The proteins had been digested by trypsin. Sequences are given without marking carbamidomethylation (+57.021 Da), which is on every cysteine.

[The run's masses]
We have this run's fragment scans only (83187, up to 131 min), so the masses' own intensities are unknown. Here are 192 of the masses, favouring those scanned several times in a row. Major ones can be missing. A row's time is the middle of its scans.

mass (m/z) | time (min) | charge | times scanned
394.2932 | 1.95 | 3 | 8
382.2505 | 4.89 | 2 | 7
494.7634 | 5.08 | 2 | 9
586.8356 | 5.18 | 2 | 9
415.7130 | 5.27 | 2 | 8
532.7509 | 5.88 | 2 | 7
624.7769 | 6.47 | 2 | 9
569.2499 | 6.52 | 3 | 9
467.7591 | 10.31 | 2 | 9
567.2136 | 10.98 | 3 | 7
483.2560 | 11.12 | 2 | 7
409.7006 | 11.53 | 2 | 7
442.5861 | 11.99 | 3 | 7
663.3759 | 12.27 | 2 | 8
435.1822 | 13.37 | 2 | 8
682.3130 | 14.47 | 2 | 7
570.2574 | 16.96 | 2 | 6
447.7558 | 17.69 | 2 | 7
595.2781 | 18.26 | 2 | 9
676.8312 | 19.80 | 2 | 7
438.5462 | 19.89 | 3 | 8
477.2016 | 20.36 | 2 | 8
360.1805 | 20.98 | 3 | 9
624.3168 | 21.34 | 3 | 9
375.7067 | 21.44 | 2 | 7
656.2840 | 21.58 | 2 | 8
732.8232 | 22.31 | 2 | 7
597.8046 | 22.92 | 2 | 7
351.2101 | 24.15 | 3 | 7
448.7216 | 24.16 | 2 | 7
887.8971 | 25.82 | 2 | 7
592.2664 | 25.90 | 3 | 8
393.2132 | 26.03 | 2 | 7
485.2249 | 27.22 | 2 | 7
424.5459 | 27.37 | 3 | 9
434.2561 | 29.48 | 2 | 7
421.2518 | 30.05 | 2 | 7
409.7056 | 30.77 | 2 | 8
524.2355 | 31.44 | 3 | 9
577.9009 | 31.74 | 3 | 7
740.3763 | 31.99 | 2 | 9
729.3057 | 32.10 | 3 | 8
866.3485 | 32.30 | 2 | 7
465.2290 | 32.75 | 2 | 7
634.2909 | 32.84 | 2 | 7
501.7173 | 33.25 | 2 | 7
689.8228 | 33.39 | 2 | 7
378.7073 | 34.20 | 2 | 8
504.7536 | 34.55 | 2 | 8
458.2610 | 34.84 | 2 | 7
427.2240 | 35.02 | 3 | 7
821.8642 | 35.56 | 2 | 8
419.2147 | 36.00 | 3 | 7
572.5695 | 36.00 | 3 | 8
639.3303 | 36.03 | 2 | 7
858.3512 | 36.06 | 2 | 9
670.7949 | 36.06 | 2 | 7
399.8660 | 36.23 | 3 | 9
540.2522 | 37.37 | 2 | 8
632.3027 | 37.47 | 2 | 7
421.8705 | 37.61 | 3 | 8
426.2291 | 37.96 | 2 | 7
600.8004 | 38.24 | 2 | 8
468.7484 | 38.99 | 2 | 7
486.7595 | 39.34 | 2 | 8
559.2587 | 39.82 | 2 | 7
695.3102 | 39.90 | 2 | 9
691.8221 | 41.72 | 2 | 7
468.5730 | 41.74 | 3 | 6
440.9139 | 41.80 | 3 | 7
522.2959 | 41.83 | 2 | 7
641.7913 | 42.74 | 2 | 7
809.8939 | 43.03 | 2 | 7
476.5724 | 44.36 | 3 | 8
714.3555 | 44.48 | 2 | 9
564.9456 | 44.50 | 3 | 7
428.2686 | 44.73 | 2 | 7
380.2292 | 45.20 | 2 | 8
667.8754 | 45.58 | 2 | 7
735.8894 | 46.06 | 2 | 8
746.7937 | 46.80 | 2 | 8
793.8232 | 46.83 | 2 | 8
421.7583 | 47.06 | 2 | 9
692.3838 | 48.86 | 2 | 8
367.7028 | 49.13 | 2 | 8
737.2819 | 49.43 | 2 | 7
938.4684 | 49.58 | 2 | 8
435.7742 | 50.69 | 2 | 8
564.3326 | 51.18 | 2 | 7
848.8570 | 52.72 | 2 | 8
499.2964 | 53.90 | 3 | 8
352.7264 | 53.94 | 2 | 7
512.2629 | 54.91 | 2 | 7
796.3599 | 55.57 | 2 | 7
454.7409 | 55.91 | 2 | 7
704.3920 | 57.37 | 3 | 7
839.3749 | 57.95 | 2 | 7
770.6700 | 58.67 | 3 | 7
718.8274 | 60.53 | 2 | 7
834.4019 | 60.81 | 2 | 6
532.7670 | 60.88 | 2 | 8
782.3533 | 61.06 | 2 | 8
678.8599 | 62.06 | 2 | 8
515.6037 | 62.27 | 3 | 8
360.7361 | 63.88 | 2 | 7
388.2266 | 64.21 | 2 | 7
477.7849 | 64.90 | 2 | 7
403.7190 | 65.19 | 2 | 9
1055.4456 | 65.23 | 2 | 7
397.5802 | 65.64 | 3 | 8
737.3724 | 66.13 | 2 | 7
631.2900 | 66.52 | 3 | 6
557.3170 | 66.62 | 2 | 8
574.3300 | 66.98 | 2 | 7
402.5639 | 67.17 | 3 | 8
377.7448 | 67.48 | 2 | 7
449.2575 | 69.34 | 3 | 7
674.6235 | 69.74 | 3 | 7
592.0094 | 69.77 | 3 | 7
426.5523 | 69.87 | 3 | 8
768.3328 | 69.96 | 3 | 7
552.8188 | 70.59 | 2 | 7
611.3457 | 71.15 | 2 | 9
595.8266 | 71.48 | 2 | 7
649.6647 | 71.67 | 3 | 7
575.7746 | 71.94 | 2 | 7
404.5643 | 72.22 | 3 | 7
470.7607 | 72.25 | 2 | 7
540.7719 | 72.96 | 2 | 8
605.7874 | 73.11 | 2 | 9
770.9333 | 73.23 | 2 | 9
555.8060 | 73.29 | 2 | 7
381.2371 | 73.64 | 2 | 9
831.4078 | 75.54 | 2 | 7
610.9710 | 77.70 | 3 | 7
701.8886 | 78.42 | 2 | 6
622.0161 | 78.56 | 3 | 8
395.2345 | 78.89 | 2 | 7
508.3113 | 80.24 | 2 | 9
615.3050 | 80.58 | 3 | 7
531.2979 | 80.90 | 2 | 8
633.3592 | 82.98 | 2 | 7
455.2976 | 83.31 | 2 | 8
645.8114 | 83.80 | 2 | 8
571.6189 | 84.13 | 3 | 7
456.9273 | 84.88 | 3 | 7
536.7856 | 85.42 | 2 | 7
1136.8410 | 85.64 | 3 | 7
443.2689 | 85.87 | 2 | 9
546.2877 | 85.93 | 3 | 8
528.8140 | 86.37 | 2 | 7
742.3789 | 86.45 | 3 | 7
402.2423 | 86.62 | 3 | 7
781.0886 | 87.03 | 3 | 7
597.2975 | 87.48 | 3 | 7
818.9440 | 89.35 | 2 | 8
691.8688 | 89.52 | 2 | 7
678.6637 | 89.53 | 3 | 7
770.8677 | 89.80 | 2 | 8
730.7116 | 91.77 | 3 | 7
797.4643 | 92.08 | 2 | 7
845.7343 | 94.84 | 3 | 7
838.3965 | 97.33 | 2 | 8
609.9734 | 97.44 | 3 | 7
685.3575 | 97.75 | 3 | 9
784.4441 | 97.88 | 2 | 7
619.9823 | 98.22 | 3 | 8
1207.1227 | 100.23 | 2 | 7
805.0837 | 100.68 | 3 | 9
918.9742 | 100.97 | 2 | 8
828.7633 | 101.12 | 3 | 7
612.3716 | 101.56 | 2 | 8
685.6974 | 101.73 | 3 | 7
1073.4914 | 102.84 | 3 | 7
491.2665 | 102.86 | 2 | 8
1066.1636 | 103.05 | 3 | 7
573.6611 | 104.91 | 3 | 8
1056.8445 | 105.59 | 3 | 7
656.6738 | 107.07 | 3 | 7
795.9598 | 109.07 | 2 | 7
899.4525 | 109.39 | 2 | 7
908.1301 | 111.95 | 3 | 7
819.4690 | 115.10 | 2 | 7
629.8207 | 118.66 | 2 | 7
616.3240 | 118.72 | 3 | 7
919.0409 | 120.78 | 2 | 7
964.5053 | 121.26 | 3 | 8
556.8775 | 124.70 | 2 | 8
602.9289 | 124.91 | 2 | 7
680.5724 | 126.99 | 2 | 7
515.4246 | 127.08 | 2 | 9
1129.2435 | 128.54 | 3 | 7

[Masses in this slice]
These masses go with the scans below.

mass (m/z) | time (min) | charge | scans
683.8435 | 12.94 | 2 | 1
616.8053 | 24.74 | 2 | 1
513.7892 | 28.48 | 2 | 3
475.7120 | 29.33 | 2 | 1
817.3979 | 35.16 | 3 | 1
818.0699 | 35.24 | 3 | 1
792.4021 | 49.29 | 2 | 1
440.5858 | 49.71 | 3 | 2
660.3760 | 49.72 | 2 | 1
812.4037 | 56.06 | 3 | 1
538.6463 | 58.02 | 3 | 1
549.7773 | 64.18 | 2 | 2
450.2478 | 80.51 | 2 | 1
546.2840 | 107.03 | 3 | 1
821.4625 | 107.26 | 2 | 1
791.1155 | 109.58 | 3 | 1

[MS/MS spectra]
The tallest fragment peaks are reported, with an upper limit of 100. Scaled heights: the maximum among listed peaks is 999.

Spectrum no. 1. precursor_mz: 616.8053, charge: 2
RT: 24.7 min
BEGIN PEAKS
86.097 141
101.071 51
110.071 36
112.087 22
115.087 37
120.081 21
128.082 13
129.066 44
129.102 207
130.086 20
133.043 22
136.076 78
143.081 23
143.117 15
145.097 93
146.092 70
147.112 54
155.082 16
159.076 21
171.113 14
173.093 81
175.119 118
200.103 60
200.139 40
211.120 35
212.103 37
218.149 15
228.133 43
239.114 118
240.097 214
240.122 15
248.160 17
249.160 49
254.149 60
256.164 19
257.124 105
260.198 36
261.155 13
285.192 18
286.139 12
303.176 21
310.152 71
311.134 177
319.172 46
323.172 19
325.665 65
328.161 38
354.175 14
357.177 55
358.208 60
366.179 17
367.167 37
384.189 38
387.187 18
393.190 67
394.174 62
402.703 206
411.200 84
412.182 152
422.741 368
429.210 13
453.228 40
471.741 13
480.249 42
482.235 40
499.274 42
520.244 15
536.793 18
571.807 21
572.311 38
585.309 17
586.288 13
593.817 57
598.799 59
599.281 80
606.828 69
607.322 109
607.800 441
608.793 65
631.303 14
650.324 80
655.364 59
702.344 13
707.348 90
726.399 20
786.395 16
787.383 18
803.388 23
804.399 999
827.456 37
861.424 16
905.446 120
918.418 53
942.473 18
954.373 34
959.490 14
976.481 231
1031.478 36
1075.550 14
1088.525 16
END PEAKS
Peptide: QQATPGPAYSGR - confident, 99%
Matched peaks: 101.071 (a1) | 112.087 (imm R-NH3) | 136.076 (imm Y) | 145.097 (int AT-CO) | 155.082 (int PG) | 173.093 (int AT) | 175.119 (y1) | 200.103 (int QA) | 239.114 (b2-H2O) | 240.097 (b2-NH3) | 257.124 (b2) | 310.152 (b3-H2O) | 311.134 (b3-NH3) | 319.172 (y3) | 323.172 (int PGPA) | 325.665 (y6^2) | 328.161 (b3) | 354.175 (y7^2) | 402.703 (y8^2) | 411.200 (b4-H2O) | 412.182 (b4-NH3) | 429.210 (b4) | 453.228 (y9^2) | 482.235 (y4) | 607.800 (precursor-H2O^2) | 650.324 (y6) | 707.348 (y7) | 786.395 (y8-H2O) | 804.399 (y8) | 905.446 (y9) | 976.481 (y10)

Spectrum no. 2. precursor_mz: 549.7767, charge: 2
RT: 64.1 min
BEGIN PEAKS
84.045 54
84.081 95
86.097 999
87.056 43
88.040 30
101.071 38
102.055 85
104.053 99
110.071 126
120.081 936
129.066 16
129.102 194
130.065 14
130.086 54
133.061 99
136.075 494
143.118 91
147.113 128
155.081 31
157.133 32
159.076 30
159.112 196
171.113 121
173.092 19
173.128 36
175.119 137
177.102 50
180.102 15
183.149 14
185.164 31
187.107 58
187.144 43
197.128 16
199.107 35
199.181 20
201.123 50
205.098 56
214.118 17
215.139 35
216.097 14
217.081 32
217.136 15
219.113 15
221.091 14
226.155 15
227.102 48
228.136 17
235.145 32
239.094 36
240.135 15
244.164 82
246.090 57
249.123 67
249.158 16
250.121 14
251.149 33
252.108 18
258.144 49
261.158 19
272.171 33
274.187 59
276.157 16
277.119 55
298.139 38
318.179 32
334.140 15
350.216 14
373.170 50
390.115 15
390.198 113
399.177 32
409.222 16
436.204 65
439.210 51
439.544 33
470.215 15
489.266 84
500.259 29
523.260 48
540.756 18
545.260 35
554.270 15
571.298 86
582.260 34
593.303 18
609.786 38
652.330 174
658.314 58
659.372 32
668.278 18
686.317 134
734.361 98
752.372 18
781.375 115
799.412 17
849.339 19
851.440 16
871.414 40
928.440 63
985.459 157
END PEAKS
Peptide: LGFEYVNEK - confident, 99%
Matched peaks: 84.045 (imm E-H2O) | 84.081 (imm K-NH3) | 86.097 (imm L/I) | 87.056 (imm N) | 102.055 (imm E) | 120.081 (imm F) | 129.102 (y1-H2O) | 130.086 (y1-NH3) | 136.075 (imm Y) | 143.118 (a2) | 147.113 (y1) | 171.113 (b2) | 177.102 (int GF-CO) | 205.098 (int GF) | 214.118 (int VN) | 249.123 (int FE-CO) | 258.144 (y2-H2O) | 276.157 (y2) | 277.119 (int FE) | 318.179 (b3) | 334.140 (int GFE) | 373.170 (y3-NH3) | 390.198 (y3) | 489.266 (y4) | 652.330 (y5) | 781.375 (y6) | 928.440 (y7) | 985.459 (y8)

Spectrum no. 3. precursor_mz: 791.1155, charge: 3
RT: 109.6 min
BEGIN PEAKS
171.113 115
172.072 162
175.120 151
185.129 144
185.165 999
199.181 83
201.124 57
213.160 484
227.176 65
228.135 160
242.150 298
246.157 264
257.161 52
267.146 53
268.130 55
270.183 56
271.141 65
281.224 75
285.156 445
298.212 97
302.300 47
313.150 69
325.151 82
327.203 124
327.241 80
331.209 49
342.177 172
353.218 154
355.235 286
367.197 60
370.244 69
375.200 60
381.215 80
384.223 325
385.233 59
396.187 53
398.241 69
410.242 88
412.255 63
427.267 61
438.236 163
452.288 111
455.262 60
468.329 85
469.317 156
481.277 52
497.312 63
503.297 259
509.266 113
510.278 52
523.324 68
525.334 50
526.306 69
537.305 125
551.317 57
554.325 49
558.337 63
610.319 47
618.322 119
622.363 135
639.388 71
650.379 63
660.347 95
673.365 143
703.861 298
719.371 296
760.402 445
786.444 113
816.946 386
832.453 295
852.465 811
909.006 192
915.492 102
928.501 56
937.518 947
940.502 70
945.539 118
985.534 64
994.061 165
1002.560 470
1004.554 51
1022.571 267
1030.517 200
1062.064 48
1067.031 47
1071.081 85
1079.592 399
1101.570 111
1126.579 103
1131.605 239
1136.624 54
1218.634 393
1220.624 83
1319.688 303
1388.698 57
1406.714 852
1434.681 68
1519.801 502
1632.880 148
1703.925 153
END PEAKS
Peptide: VLNGLGIAIISTSEGLLTDKEAR as its M+1 isotope - confident, 99%
Matched peaks: 171.113 (int GL) | 172.072 (int NG) | 175.120 (y1) | 185.129 (int IA) | 185.165 (a2) | 199.181 (int II-CO) | 201.124 (int IS) | 213.160 (b2) | 227.176 (int II) | 228.135 (int LN) | 242.150 (int GIA) | 246.157 (y2) | 285.156 (int LNG) | 298.212 (int IAI) | 327.203 (b3) | 342.177 (int NGLG) | 355.235 (int LGIA) | 367.197 (b4-NH3) | 375.200 (y3) | 384.223 (b4) | 398.241 (int LNGL) | 469.317 (a5) | 497.312 (b5) | 503.297 (y4) | 537.305 (b6-NH3) | 554.325 (b6) | 618.322 (y5) | 660.347 (y12^2) | 703.861 (y13^2) | 719.371 (y6) | 760.402 (y14^2) | 816.946 (y15^2) | 832.453 (y7) | 852.465 (y16^2) | 909.006 (y17^2) | 937.518 (y18^2) | 945.539 (y8) | 985.534 (y9-NH3) | 994.061 (y19^2) | 1002.560 (y9) | 1022.571 (y20^2) | 1071.081 (y21-NH3^2) | 1079.592 (y21^2) | 1131.605 (y10) | 1218.634 (y11) | 1319.688 (y12) | 1388.698 (y13-H2O) | 1406.714 (y13) | 1519.801 (y14) | 1632.880 (y15) | 1703.925 (y16)

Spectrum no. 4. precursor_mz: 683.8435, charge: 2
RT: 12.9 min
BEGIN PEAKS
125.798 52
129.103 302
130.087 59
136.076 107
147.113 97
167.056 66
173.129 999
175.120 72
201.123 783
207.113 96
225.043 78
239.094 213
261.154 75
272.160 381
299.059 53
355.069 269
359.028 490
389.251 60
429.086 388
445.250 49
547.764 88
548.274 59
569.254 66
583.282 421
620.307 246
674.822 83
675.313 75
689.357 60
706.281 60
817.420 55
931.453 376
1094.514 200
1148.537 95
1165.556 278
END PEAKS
Peptide: SIAYNQNADKNK as its M+1 isotope - confident, 99%
Matched peaks: 129.103 (y1-H2O) | 130.087 (y1-NH3) | 136.076 (imm Y) | 147.113 (y1) | 173.129 (a2) | 201.123 (b2) | 261.154 (y2) | 272.160 (b3) | 389.251 (y3) | 547.764 (y9^2) | 583.282 (y10^2) | 674.822 (precursor-NH3^2) | 689.357 (y6) | 817.420 (y7) | 931.453 (y8) | 1094.514 (y9) | 1148.537 (y10-NH3) | 1165.556 (y10)

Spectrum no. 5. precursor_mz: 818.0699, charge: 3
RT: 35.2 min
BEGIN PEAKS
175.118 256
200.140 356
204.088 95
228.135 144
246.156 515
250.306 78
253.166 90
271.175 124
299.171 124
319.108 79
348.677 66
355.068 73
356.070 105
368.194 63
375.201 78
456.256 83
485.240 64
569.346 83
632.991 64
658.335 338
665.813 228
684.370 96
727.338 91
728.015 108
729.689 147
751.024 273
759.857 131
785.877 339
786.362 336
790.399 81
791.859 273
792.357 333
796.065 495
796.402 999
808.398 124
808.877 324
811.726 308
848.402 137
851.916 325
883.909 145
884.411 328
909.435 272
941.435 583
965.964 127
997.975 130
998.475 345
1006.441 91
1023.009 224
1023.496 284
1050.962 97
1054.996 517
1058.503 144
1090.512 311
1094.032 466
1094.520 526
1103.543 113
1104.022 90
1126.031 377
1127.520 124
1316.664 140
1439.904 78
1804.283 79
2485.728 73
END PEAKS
Peptide: AKAANLDAIHDTVHEM[+15.9949]ARDEAR as its M+2 isotope - confident, 98%
Matched peaks: 175.118 (y1) | 200.140 (b2) | 228.135 (int NL) | 246.156 (y2) | 253.166 (b3-H2O) | 271.175 (b3) | 299.171 (int ANL) | 375.201 (y3) | 456.256 (b5) | 569.346 (b6) | 665.813 (y11^2) | 684.370 (b7) | 751.024 (y20^3) | 759.857 (y13-CH4SO^2) | 791.859 (y13^2) | 792.357 (y13^2 13C) | 796.065 (precursor-CH4SO^3) | 796.402 (precursor-CH4SO^3 13C) | 811.726 (precursor-NH3^3) | 848.402 (y14^2) | 851.916 (y15-CH4SO^2) | 883.909 (y15^2) | 884.411 (y15^2 13C) | 909.435 (y16-CH4SO^2) | 941.435 (y16^2) | 997.975 (y17^2) | 998.475 (y17^2 13C) | 1054.996 (y18^2) | 1090.512 (y19^2) | 1094.032 (b20-H2O^2) | 1094.520 (b20-NH3^2) | 1103.543 (b11-NH3) | 1126.031 (y20^2)

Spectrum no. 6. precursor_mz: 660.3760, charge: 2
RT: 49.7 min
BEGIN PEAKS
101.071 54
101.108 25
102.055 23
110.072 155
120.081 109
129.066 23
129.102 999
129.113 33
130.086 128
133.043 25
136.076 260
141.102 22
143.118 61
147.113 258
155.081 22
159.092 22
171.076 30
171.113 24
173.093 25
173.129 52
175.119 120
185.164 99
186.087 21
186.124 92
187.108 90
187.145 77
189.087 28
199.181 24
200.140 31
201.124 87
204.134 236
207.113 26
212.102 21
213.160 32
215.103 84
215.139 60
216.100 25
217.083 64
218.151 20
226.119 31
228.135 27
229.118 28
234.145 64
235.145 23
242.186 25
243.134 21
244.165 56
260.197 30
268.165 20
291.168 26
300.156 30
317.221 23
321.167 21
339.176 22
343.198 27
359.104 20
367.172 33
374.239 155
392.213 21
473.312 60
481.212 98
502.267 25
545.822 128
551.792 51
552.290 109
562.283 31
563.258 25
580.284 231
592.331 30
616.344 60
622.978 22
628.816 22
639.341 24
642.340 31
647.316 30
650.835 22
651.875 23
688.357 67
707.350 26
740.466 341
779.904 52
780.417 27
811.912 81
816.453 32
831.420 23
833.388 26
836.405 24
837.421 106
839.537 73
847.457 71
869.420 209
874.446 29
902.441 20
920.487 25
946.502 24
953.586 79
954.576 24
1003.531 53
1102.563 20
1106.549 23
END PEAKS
Peptide: AGTHNVPGIVGLGK - confident, 99%
Matched peaks: 101.071 (a2) | 101.108 (imm K) | 110.072 (imm H) | 129.066 (b2) | 129.102 (y1-H2O) | 130.086 (y1-NH3) | 147.113 (y1) | 186.124 (y2-H2O) | 187.108 (y2-NH3) | 204.134 (y2) | 212.102 (b3-H2O) | 228.135 (int GLG) | 268.165 (int PGI) | 317.221 (y3) | 339.176 (b7^2) | 367.172 (b4) | 374.239 (y4) | 473.312 (y5) | 481.212 (b5) | 502.267 (b11^2) | 545.822 (y11^2) | 552.290 (a6) | 563.258 (b6-NH3) | 580.284 (b6) | 616.344 (y13-NH3^2) | 740.466 (y8) | 839.537 (y9) | 946.502 (b10) | 953.586 (y10) | 1003.531 (b11)

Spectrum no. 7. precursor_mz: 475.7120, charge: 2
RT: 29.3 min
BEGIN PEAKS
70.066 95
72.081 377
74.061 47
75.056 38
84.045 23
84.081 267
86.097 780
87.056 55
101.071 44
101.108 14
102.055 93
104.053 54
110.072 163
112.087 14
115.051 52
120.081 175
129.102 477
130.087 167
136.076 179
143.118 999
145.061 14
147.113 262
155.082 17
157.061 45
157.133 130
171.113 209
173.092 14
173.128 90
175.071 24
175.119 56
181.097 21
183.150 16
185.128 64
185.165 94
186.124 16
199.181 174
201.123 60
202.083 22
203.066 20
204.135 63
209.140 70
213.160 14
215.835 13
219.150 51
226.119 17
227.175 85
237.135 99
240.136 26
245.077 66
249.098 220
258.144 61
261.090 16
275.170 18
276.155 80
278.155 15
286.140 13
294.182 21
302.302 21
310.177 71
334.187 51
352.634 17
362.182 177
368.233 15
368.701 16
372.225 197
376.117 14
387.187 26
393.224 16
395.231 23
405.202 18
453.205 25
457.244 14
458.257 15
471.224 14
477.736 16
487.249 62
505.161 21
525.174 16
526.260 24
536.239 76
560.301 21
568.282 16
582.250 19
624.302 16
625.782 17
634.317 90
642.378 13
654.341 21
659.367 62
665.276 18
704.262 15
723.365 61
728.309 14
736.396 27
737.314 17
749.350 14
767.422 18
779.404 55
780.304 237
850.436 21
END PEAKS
Peptide: GIDEMEEK - probable, 90%
Matched peaks: 84.045 (imm E-H2O) | 84.081 (imm K-NH3) | 86.097 (imm L/I) | 101.108 (imm K) | 102.055 (imm E) | 104.053 (imm M) | 129.102 (y1-H2O) | 130.087 (y1-NH3) | 143.118 (a2) | 147.113 (y1) | 171.113 (b2) | 258.144 (a3) | 276.155 (y2) | 286.140 (b3) | 376.117 (int DEM) | 387.187 (y3-H2O) | 405.202 (y3) | 505.161 (int DEME) | 536.239 (y4) | 665.276 (y5) | 780.304 (y6)

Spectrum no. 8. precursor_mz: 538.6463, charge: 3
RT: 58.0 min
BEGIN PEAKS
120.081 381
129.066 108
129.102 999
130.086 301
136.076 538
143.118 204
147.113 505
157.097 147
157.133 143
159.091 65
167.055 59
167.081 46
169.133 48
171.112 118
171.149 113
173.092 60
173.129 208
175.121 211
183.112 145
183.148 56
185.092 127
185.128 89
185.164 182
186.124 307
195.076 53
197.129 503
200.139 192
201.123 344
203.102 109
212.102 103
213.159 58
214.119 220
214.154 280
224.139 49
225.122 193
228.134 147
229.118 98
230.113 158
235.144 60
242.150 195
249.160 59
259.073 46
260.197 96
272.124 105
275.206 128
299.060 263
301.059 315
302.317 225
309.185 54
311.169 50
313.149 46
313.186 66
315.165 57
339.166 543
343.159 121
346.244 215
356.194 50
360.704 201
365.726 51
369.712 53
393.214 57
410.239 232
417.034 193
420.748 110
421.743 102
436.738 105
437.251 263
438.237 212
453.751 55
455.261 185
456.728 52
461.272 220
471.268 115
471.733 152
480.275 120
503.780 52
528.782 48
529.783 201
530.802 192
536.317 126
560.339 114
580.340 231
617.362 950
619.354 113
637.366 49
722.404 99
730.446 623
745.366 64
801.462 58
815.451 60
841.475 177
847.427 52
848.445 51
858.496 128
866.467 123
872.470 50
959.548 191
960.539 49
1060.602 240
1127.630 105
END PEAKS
Peptide: QLNVVTTQLGVDAKK - confident, 99%
Matched peaks: 129.102 (y1-H2O) | 130.086 (y1-NH3) | 143.118 (int LG-CO) | 147.113 (y1) | 157.097 (int GV) | 171.112 (int LG) | 173.129 (int VT-CO) | 183.112 (int VT-H2O) | 185.092 (int TT-H2O) | 186.124 (int NV-CO) | 200.139 (int AK) | 201.123 (int VT) | 203.102 (int TT) | 212.102 (int TQ-H2O) | 214.119 (int NV) | 214.154 (a2) | 224.139 (b2-H2O) | 225.122 (b2-NH3) | 228.134 (int LN) | 230.113 (int TQ) | 242.150 (b2) | 272.124 (int GVD) | 275.206 (y2) | 309.185 (y6^2) | 313.186 (int NVV) | 315.165 (int DAK) | 339.166 (b3-NH3) | 343.159 (int GVDA) | 346.244 (y3) | 356.194 (b3) | 365.726 (y7^2) | 420.748 (y8-H2O^2) | 437.251 (b4-H2O) | 438.237 (b4-NH3) | 455.261 (b4) | 461.272 (y4) | 471.268 (y9-H2O^2) | 480.275 (y9^2) | 530.802 (y10^2) | 536.317 (b5-H2O) | 560.339 (y5) | 580.340 (y11^2) | 617.362 (y6) | 637.366 (b6-H2O) | 730.446 (y7) | 841.475 (y8-NH3) | 858.496 (y8) | 866.467 (b8-H2O) | 959.548 (y9) | 1060.602 (y10)

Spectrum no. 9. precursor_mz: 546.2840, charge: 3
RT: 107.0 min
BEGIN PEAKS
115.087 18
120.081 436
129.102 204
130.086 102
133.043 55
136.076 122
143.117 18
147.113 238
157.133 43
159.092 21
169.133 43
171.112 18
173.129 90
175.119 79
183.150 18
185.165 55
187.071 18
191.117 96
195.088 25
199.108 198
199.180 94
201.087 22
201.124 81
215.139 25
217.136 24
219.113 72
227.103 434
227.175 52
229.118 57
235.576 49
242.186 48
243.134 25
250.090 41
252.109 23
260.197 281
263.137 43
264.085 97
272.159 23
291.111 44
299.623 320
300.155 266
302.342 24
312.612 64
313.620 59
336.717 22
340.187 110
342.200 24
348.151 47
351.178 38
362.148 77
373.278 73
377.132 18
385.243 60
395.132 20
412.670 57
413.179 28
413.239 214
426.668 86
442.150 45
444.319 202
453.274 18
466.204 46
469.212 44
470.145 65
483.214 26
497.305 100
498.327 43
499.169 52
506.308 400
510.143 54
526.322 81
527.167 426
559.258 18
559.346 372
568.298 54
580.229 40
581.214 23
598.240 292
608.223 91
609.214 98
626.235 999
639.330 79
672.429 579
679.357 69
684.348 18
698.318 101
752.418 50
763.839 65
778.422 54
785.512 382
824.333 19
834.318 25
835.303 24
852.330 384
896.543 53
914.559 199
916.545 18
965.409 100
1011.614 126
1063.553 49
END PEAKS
Peptide: CDGHGVPEILDAILK - confident, 99%
Matched peaks: 129.102 (y1-H2O) | 130.086 (y1-NH3) | 133.043 (a1) | 147.113 (y1) | 187.071 (int DA) | 195.088 (int GH) | 199.108 (int PE-CO) | 199.180 (int IL-CO) | 201.124 (int LD-CO) | 215.139 (int EI-CO) | 227.103 (int PE) | 227.175 (int IL) | 229.118 (int LD) | 235.576 (b4^2) | 242.186 (y2-H2O) | 243.134 (int EI) | 252.109 (int GHG) | 260.197 (y2) | 264.085 (b5^2) | 300.155 (int LDA) | 313.620 (b6^2) | 336.717 (y6^2) | 340.187 (int PEI) | 342.200 (int ILD) | 351.178 (int GHGV) | 362.148 (b7^2) | 373.278 (y3) | 413.239 (int ILDA) | 426.668 (b8^2) | 442.150 (a4) | 444.319 (y4) | 453.274 (int PEIL) | 470.145 (b4) | 483.214 (b9^2) | 497.305 (y9-H2O^2) | 499.169 (a5) | 506.308 (y9^2) | 527.167 (b5) | 559.346 (y5) | 568.298 (int PEILD) | 598.240 (a6) | 608.223 (b6-H2O) | 626.235 (b6) | 639.330 (int PEILDA) | 672.429 (y6) | 785.512 (y7) | 824.333 (a8) | 834.318 (b8-H2O) | 852.330 (b8) | 896.543 (y8-H2O) | 914.559 (y8) | 965.409 (b9) | 1011.614 (y9)

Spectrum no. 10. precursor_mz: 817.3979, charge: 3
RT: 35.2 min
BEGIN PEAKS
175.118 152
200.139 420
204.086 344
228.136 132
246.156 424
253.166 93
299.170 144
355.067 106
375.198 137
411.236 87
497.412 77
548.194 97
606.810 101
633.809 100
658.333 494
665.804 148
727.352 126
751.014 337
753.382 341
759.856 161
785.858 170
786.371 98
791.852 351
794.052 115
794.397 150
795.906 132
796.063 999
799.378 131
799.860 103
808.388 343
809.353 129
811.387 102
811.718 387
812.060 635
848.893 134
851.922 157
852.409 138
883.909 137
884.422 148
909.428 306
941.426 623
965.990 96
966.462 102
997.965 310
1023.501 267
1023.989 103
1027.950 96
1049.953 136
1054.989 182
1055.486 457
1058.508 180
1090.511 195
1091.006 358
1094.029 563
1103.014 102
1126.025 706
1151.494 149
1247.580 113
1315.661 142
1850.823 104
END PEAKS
Peptide: AKAANLDAIHDTVHEM[+15.9949]ARDEAR - confident, 99%
Matched peaks: 175.118 (y1) | 200.139 (b2) | 246.156 (y2) | 253.166 (b3-H2O) | 299.170 (int ANL) | 375.198 (y3) | 633.809 (y11-CH4SO^2) | 665.804 (y11^2) | 751.014 (y20^3) | 759.856 (y13-CH4SO^2) | 791.852 (y13^2) | 796.063 (precursor-CH4SO^3) | 811.387 (precursor-H2O^3) | 811.718 (precursor-NH3^3) | 883.909 (y15^2) | 909.428 (y16-CH4SO^2) | 941.426 (y16^2) | 997.965 (y17^2) | 1054.989 (y18^2) | 1058.508 (y19-CH4SO^2) | 1090.511 (y19^2) | 1091.006 (y19^2 13C) | 1094.029 (y20-CH4SO^2) | 1103.014 (b20^2) | 1126.025 (y20^2)

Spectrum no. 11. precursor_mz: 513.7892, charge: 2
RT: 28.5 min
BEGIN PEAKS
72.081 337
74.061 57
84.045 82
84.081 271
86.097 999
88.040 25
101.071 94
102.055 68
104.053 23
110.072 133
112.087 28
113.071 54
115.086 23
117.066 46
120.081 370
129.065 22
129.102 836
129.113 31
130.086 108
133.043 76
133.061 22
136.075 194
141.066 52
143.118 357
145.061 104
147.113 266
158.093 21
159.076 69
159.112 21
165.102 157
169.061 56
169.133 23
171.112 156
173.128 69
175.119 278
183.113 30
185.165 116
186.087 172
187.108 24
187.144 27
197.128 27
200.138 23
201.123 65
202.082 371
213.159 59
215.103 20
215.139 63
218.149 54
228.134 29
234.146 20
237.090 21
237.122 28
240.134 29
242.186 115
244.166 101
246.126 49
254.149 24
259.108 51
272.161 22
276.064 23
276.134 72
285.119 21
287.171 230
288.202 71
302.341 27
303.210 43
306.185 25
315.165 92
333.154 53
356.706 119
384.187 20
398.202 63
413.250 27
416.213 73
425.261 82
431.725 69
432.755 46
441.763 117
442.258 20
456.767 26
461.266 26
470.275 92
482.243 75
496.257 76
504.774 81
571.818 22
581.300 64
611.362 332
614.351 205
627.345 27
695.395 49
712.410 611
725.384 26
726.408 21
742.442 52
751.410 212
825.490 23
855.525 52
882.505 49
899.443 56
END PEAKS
Peptide: SGGLTVSHLR - confident, 99%
Matched peaks: 72.081 (imm V) | 74.061 (imm T) | 86.097 (imm L/I) | 110.072 (imm H) | 112.087 (imm R-NH3) | 117.066 (a2) | 129.113 (imm R) | 143.118 (int GL-CO) | 145.061 (b2) | 158.093 (y1-NH3) | 159.112 (int VS-CO) | 171.112 (int GL) | 173.128 (int TV-CO) | 175.119 (y1) | 183.113 (int TV-H2O) | 187.108 (int VS) | 187.144 (int LT-CO) | 197.128 (int LT-H2O) | 201.123 (int TV) | 202.082 (b3) | 215.139 (int LT) | 228.134 (int GGL) | 254.149 (int GLT-H2O) | 272.161 (int GLT) | 287.171 (a4) | 288.202 (y2) | 306.185 (y5^2) | 315.165 (b4) | 356.706 (y6^2) | 398.202 (b5-H2O) | 413.250 (y7^2) | 416.213 (b5) | 425.261 (y3) | 432.755 (y8-H2O^2) | 441.763 (y8^2) | 461.266 (y9-H2O^2) | 470.275 (y9^2) | 611.362 (y5) | 712.410 (y6) | 825.490 (y7)

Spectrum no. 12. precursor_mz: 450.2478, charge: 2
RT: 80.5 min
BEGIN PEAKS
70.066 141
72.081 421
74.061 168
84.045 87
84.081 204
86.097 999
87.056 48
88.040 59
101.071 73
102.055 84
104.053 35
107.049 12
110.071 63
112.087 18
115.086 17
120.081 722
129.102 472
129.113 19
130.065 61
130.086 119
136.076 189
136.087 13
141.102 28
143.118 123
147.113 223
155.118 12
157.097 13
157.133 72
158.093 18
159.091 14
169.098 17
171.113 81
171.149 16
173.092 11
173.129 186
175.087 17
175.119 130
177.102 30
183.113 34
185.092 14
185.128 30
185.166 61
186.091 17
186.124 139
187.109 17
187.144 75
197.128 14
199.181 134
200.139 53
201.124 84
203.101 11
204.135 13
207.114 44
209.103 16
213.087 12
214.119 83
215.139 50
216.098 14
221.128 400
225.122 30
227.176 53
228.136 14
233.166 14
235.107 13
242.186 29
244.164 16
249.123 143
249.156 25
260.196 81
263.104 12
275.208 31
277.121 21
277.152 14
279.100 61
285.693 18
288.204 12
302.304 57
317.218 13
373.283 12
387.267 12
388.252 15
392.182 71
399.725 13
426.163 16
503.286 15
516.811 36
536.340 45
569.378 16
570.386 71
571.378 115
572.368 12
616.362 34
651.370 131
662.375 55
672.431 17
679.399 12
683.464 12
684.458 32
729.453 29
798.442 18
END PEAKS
Peptide: TFDYLLK - confident, 99%
Matched peaks: 74.061 (a1) | 84.081 (imm K-NH3) | 86.097 (imm L/I) | 88.040 (imm D) | 120.081 (imm F) | 129.102 (y1-H2O) | 130.086 (y1-NH3) | 136.076 (imm Y) | 147.113 (y1) | 199.181 (int LL-CO) | 221.128 (a2) | 227.176 (int LL) | 235.107 (int FD-CO) | 242.186 (y2-H2O) | 249.123 (b2) | 260.196 (y2) | 263.104 (int FD) | 277.152 (int YL) | 279.100 (int DY) | 373.283 (y3) | 392.182 (int DYL) | 399.725 (y6^2) | 426.163 (int FDY) | 536.340 (y4) | 651.370 (y5) | 798.442 (y6)

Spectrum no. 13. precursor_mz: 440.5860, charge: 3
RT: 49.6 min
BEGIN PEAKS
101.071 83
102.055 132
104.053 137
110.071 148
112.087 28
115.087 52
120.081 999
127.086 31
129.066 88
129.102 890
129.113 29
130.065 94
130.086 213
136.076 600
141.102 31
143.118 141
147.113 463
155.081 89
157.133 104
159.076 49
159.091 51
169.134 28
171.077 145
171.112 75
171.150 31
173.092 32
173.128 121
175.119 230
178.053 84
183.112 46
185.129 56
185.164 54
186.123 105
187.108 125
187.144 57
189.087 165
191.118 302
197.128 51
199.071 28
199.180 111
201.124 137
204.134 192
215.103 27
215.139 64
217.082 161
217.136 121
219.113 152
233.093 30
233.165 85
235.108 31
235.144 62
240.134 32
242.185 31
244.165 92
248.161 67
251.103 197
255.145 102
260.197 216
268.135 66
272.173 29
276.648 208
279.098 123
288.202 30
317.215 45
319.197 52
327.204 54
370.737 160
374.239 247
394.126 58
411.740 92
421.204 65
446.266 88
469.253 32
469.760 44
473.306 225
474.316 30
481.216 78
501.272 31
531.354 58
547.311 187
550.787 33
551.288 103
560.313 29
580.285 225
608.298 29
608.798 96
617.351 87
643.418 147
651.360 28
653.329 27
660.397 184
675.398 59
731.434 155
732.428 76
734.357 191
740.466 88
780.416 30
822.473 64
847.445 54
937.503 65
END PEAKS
Same neutral mass as scan 6, in a different charge state and at about the same time. Shared peaks include that scan's b5, b6, y1, y2, y3, y4, y5 and y8.
Peptide: AGTHNVPGIVGLGK - confident, 99%
Matched peaks: 101.071 (a2) | 110.071 (imm H) | 129.066 (b2) | 129.102 (y1-H2O) | 130.086 (y1-NH3) | 147.113 (y1) | 186.123 (y2-H2O) | 187.108 (y2-NH3) | 204.134 (y2) | 317.215 (y3) | 327.204 (int GIVG) | 370.737 (y8^2) | 374.239 (y4) | 473.306 (y5) | 481.216 (b5) | 580.285 (b6) | 643.418 (y7) | 734.357 (b8) | 740.466 (y8) | 847.445 (b9)

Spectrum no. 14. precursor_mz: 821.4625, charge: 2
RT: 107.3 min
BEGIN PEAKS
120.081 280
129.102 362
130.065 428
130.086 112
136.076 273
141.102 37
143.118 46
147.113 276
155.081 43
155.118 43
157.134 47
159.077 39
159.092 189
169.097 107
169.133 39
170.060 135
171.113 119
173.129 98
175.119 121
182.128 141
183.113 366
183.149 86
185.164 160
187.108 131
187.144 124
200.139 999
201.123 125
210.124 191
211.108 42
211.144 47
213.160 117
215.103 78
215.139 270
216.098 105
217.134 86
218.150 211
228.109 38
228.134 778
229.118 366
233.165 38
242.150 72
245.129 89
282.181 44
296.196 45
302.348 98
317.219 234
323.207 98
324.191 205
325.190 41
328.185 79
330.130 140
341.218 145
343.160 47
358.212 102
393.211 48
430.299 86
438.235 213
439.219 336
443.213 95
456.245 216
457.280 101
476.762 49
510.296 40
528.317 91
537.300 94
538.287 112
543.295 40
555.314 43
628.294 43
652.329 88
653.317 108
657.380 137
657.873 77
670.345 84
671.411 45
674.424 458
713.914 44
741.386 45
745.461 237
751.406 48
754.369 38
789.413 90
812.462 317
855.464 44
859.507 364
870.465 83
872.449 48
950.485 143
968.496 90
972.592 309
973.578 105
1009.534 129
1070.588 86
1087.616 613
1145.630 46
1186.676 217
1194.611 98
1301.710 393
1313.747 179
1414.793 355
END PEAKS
Peptide: no reliable match

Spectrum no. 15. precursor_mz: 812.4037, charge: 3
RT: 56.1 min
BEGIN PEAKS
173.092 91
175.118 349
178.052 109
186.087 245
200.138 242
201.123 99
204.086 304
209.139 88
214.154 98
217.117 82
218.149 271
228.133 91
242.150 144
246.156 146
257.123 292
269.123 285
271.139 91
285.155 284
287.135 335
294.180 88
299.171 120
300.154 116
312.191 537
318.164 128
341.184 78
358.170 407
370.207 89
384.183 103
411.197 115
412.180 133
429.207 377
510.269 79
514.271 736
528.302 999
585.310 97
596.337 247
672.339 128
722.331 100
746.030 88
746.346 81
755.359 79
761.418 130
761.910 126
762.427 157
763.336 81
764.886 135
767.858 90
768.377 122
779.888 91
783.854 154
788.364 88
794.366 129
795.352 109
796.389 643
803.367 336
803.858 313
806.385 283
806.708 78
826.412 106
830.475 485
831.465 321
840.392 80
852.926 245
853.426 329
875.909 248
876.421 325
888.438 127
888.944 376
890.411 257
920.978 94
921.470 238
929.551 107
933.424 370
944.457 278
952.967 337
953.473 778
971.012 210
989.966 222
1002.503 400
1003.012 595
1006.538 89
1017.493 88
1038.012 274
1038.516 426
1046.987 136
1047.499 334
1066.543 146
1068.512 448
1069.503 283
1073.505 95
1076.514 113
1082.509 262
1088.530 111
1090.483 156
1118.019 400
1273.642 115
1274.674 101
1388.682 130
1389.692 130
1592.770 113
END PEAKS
Peptide: AKAANLDAIHDTVHEMARDEAR as its M+1 isotope - probable, 90%
Matched peaks: 175.118 (y1) | 200.138 (b2) | 246.156 (y2) | 358.170 (y3-NH3) | 783.854 (y13^2) | 806.385 (precursor-NH3^3) | 840.392 (y14^2) | 875.909 (y15^2) | 933.424 (y16^2) | 989.966 (y17^2) | 1046.987 (y18^2) | 1073.505 (y19-H2O^2) | 1082.509 (y19^2) | 1118.019 (y20^2)

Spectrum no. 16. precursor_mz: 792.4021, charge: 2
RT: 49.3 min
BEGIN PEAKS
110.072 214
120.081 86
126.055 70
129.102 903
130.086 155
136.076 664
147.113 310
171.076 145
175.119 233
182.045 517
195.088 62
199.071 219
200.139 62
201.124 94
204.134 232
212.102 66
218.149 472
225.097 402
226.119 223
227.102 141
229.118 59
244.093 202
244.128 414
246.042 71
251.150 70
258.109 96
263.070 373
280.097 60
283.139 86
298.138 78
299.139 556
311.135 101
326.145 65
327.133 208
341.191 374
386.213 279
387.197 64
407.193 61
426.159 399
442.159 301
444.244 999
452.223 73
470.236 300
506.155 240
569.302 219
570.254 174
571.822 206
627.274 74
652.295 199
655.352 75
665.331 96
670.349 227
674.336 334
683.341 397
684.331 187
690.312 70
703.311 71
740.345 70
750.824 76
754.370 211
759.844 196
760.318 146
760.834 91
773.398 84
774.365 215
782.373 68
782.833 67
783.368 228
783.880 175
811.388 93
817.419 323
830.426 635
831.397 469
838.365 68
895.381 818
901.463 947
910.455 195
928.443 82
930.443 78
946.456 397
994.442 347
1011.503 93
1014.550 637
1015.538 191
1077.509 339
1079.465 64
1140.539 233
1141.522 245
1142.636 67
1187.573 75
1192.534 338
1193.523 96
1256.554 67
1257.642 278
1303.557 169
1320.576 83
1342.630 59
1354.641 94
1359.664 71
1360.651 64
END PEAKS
Peptide: YYDKLAGVTEPEAK - confident, 99%
Matched peaks: 129.102 (y1-H2O) | 130.086 (y1-NH3) | 136.076 (imm Y) | 147.113 (y1) | 200.139 (y2-H2O) | 201.124 (y2-NH3) | 218.149 (y2) | 298.138 (int PEA) | 299.139 (a2) | 327.133 (b2) | 407.193 (int YDK) | 442.159 (b3) | 444.244 (y4) | 570.254 (b4) | 571.822 (y11^2) | 665.331 (b5-H2O) | 674.336 (y6) | 683.341 (b5) | 754.370 (b6) | 773.398 (y7) | 783.880 (precursor-NH3^2) | 811.388 (b7) | 830.426 (y8) | 901.463 (y9) | 910.455 (b8) | 1011.503 (b9) | 1014.550 (y10) | 1140.539 (b10) | 1142.636 (y11)

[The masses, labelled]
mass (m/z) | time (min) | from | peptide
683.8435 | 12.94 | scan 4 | SIAYNQNADKNK as its M+1 isotope
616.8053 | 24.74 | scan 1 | QQATPGPAYSGR
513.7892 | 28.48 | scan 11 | SGGLTVSHLR
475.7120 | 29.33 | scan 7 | GIDEMEEK
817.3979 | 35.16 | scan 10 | AKAANLDAIHDTVHEM[+15.9949]ARDEAR
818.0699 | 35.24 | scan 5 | AKAANLDAIHDTVHEM[+15.9949]ARDEAR as its M+2 isotope
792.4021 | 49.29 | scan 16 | YYDKLAGVTEPEAK
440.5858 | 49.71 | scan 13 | AGTHNVPGIVGLGK
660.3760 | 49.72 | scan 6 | AGTHNVPGIVGLGK
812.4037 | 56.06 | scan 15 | AKAANLDAIHDTVHEMARDEAR as its M+1 isotope
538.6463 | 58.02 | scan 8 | QLNVVTTQLGVDAKK
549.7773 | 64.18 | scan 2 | LGFEYVNEK
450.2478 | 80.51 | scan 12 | TFDYLLK
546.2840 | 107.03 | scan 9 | CDGHGVPEILDAILK
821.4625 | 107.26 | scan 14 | unassigned
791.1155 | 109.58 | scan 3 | VLNGLGIAIISTSEGLLTDKEAR as its M+1 isotope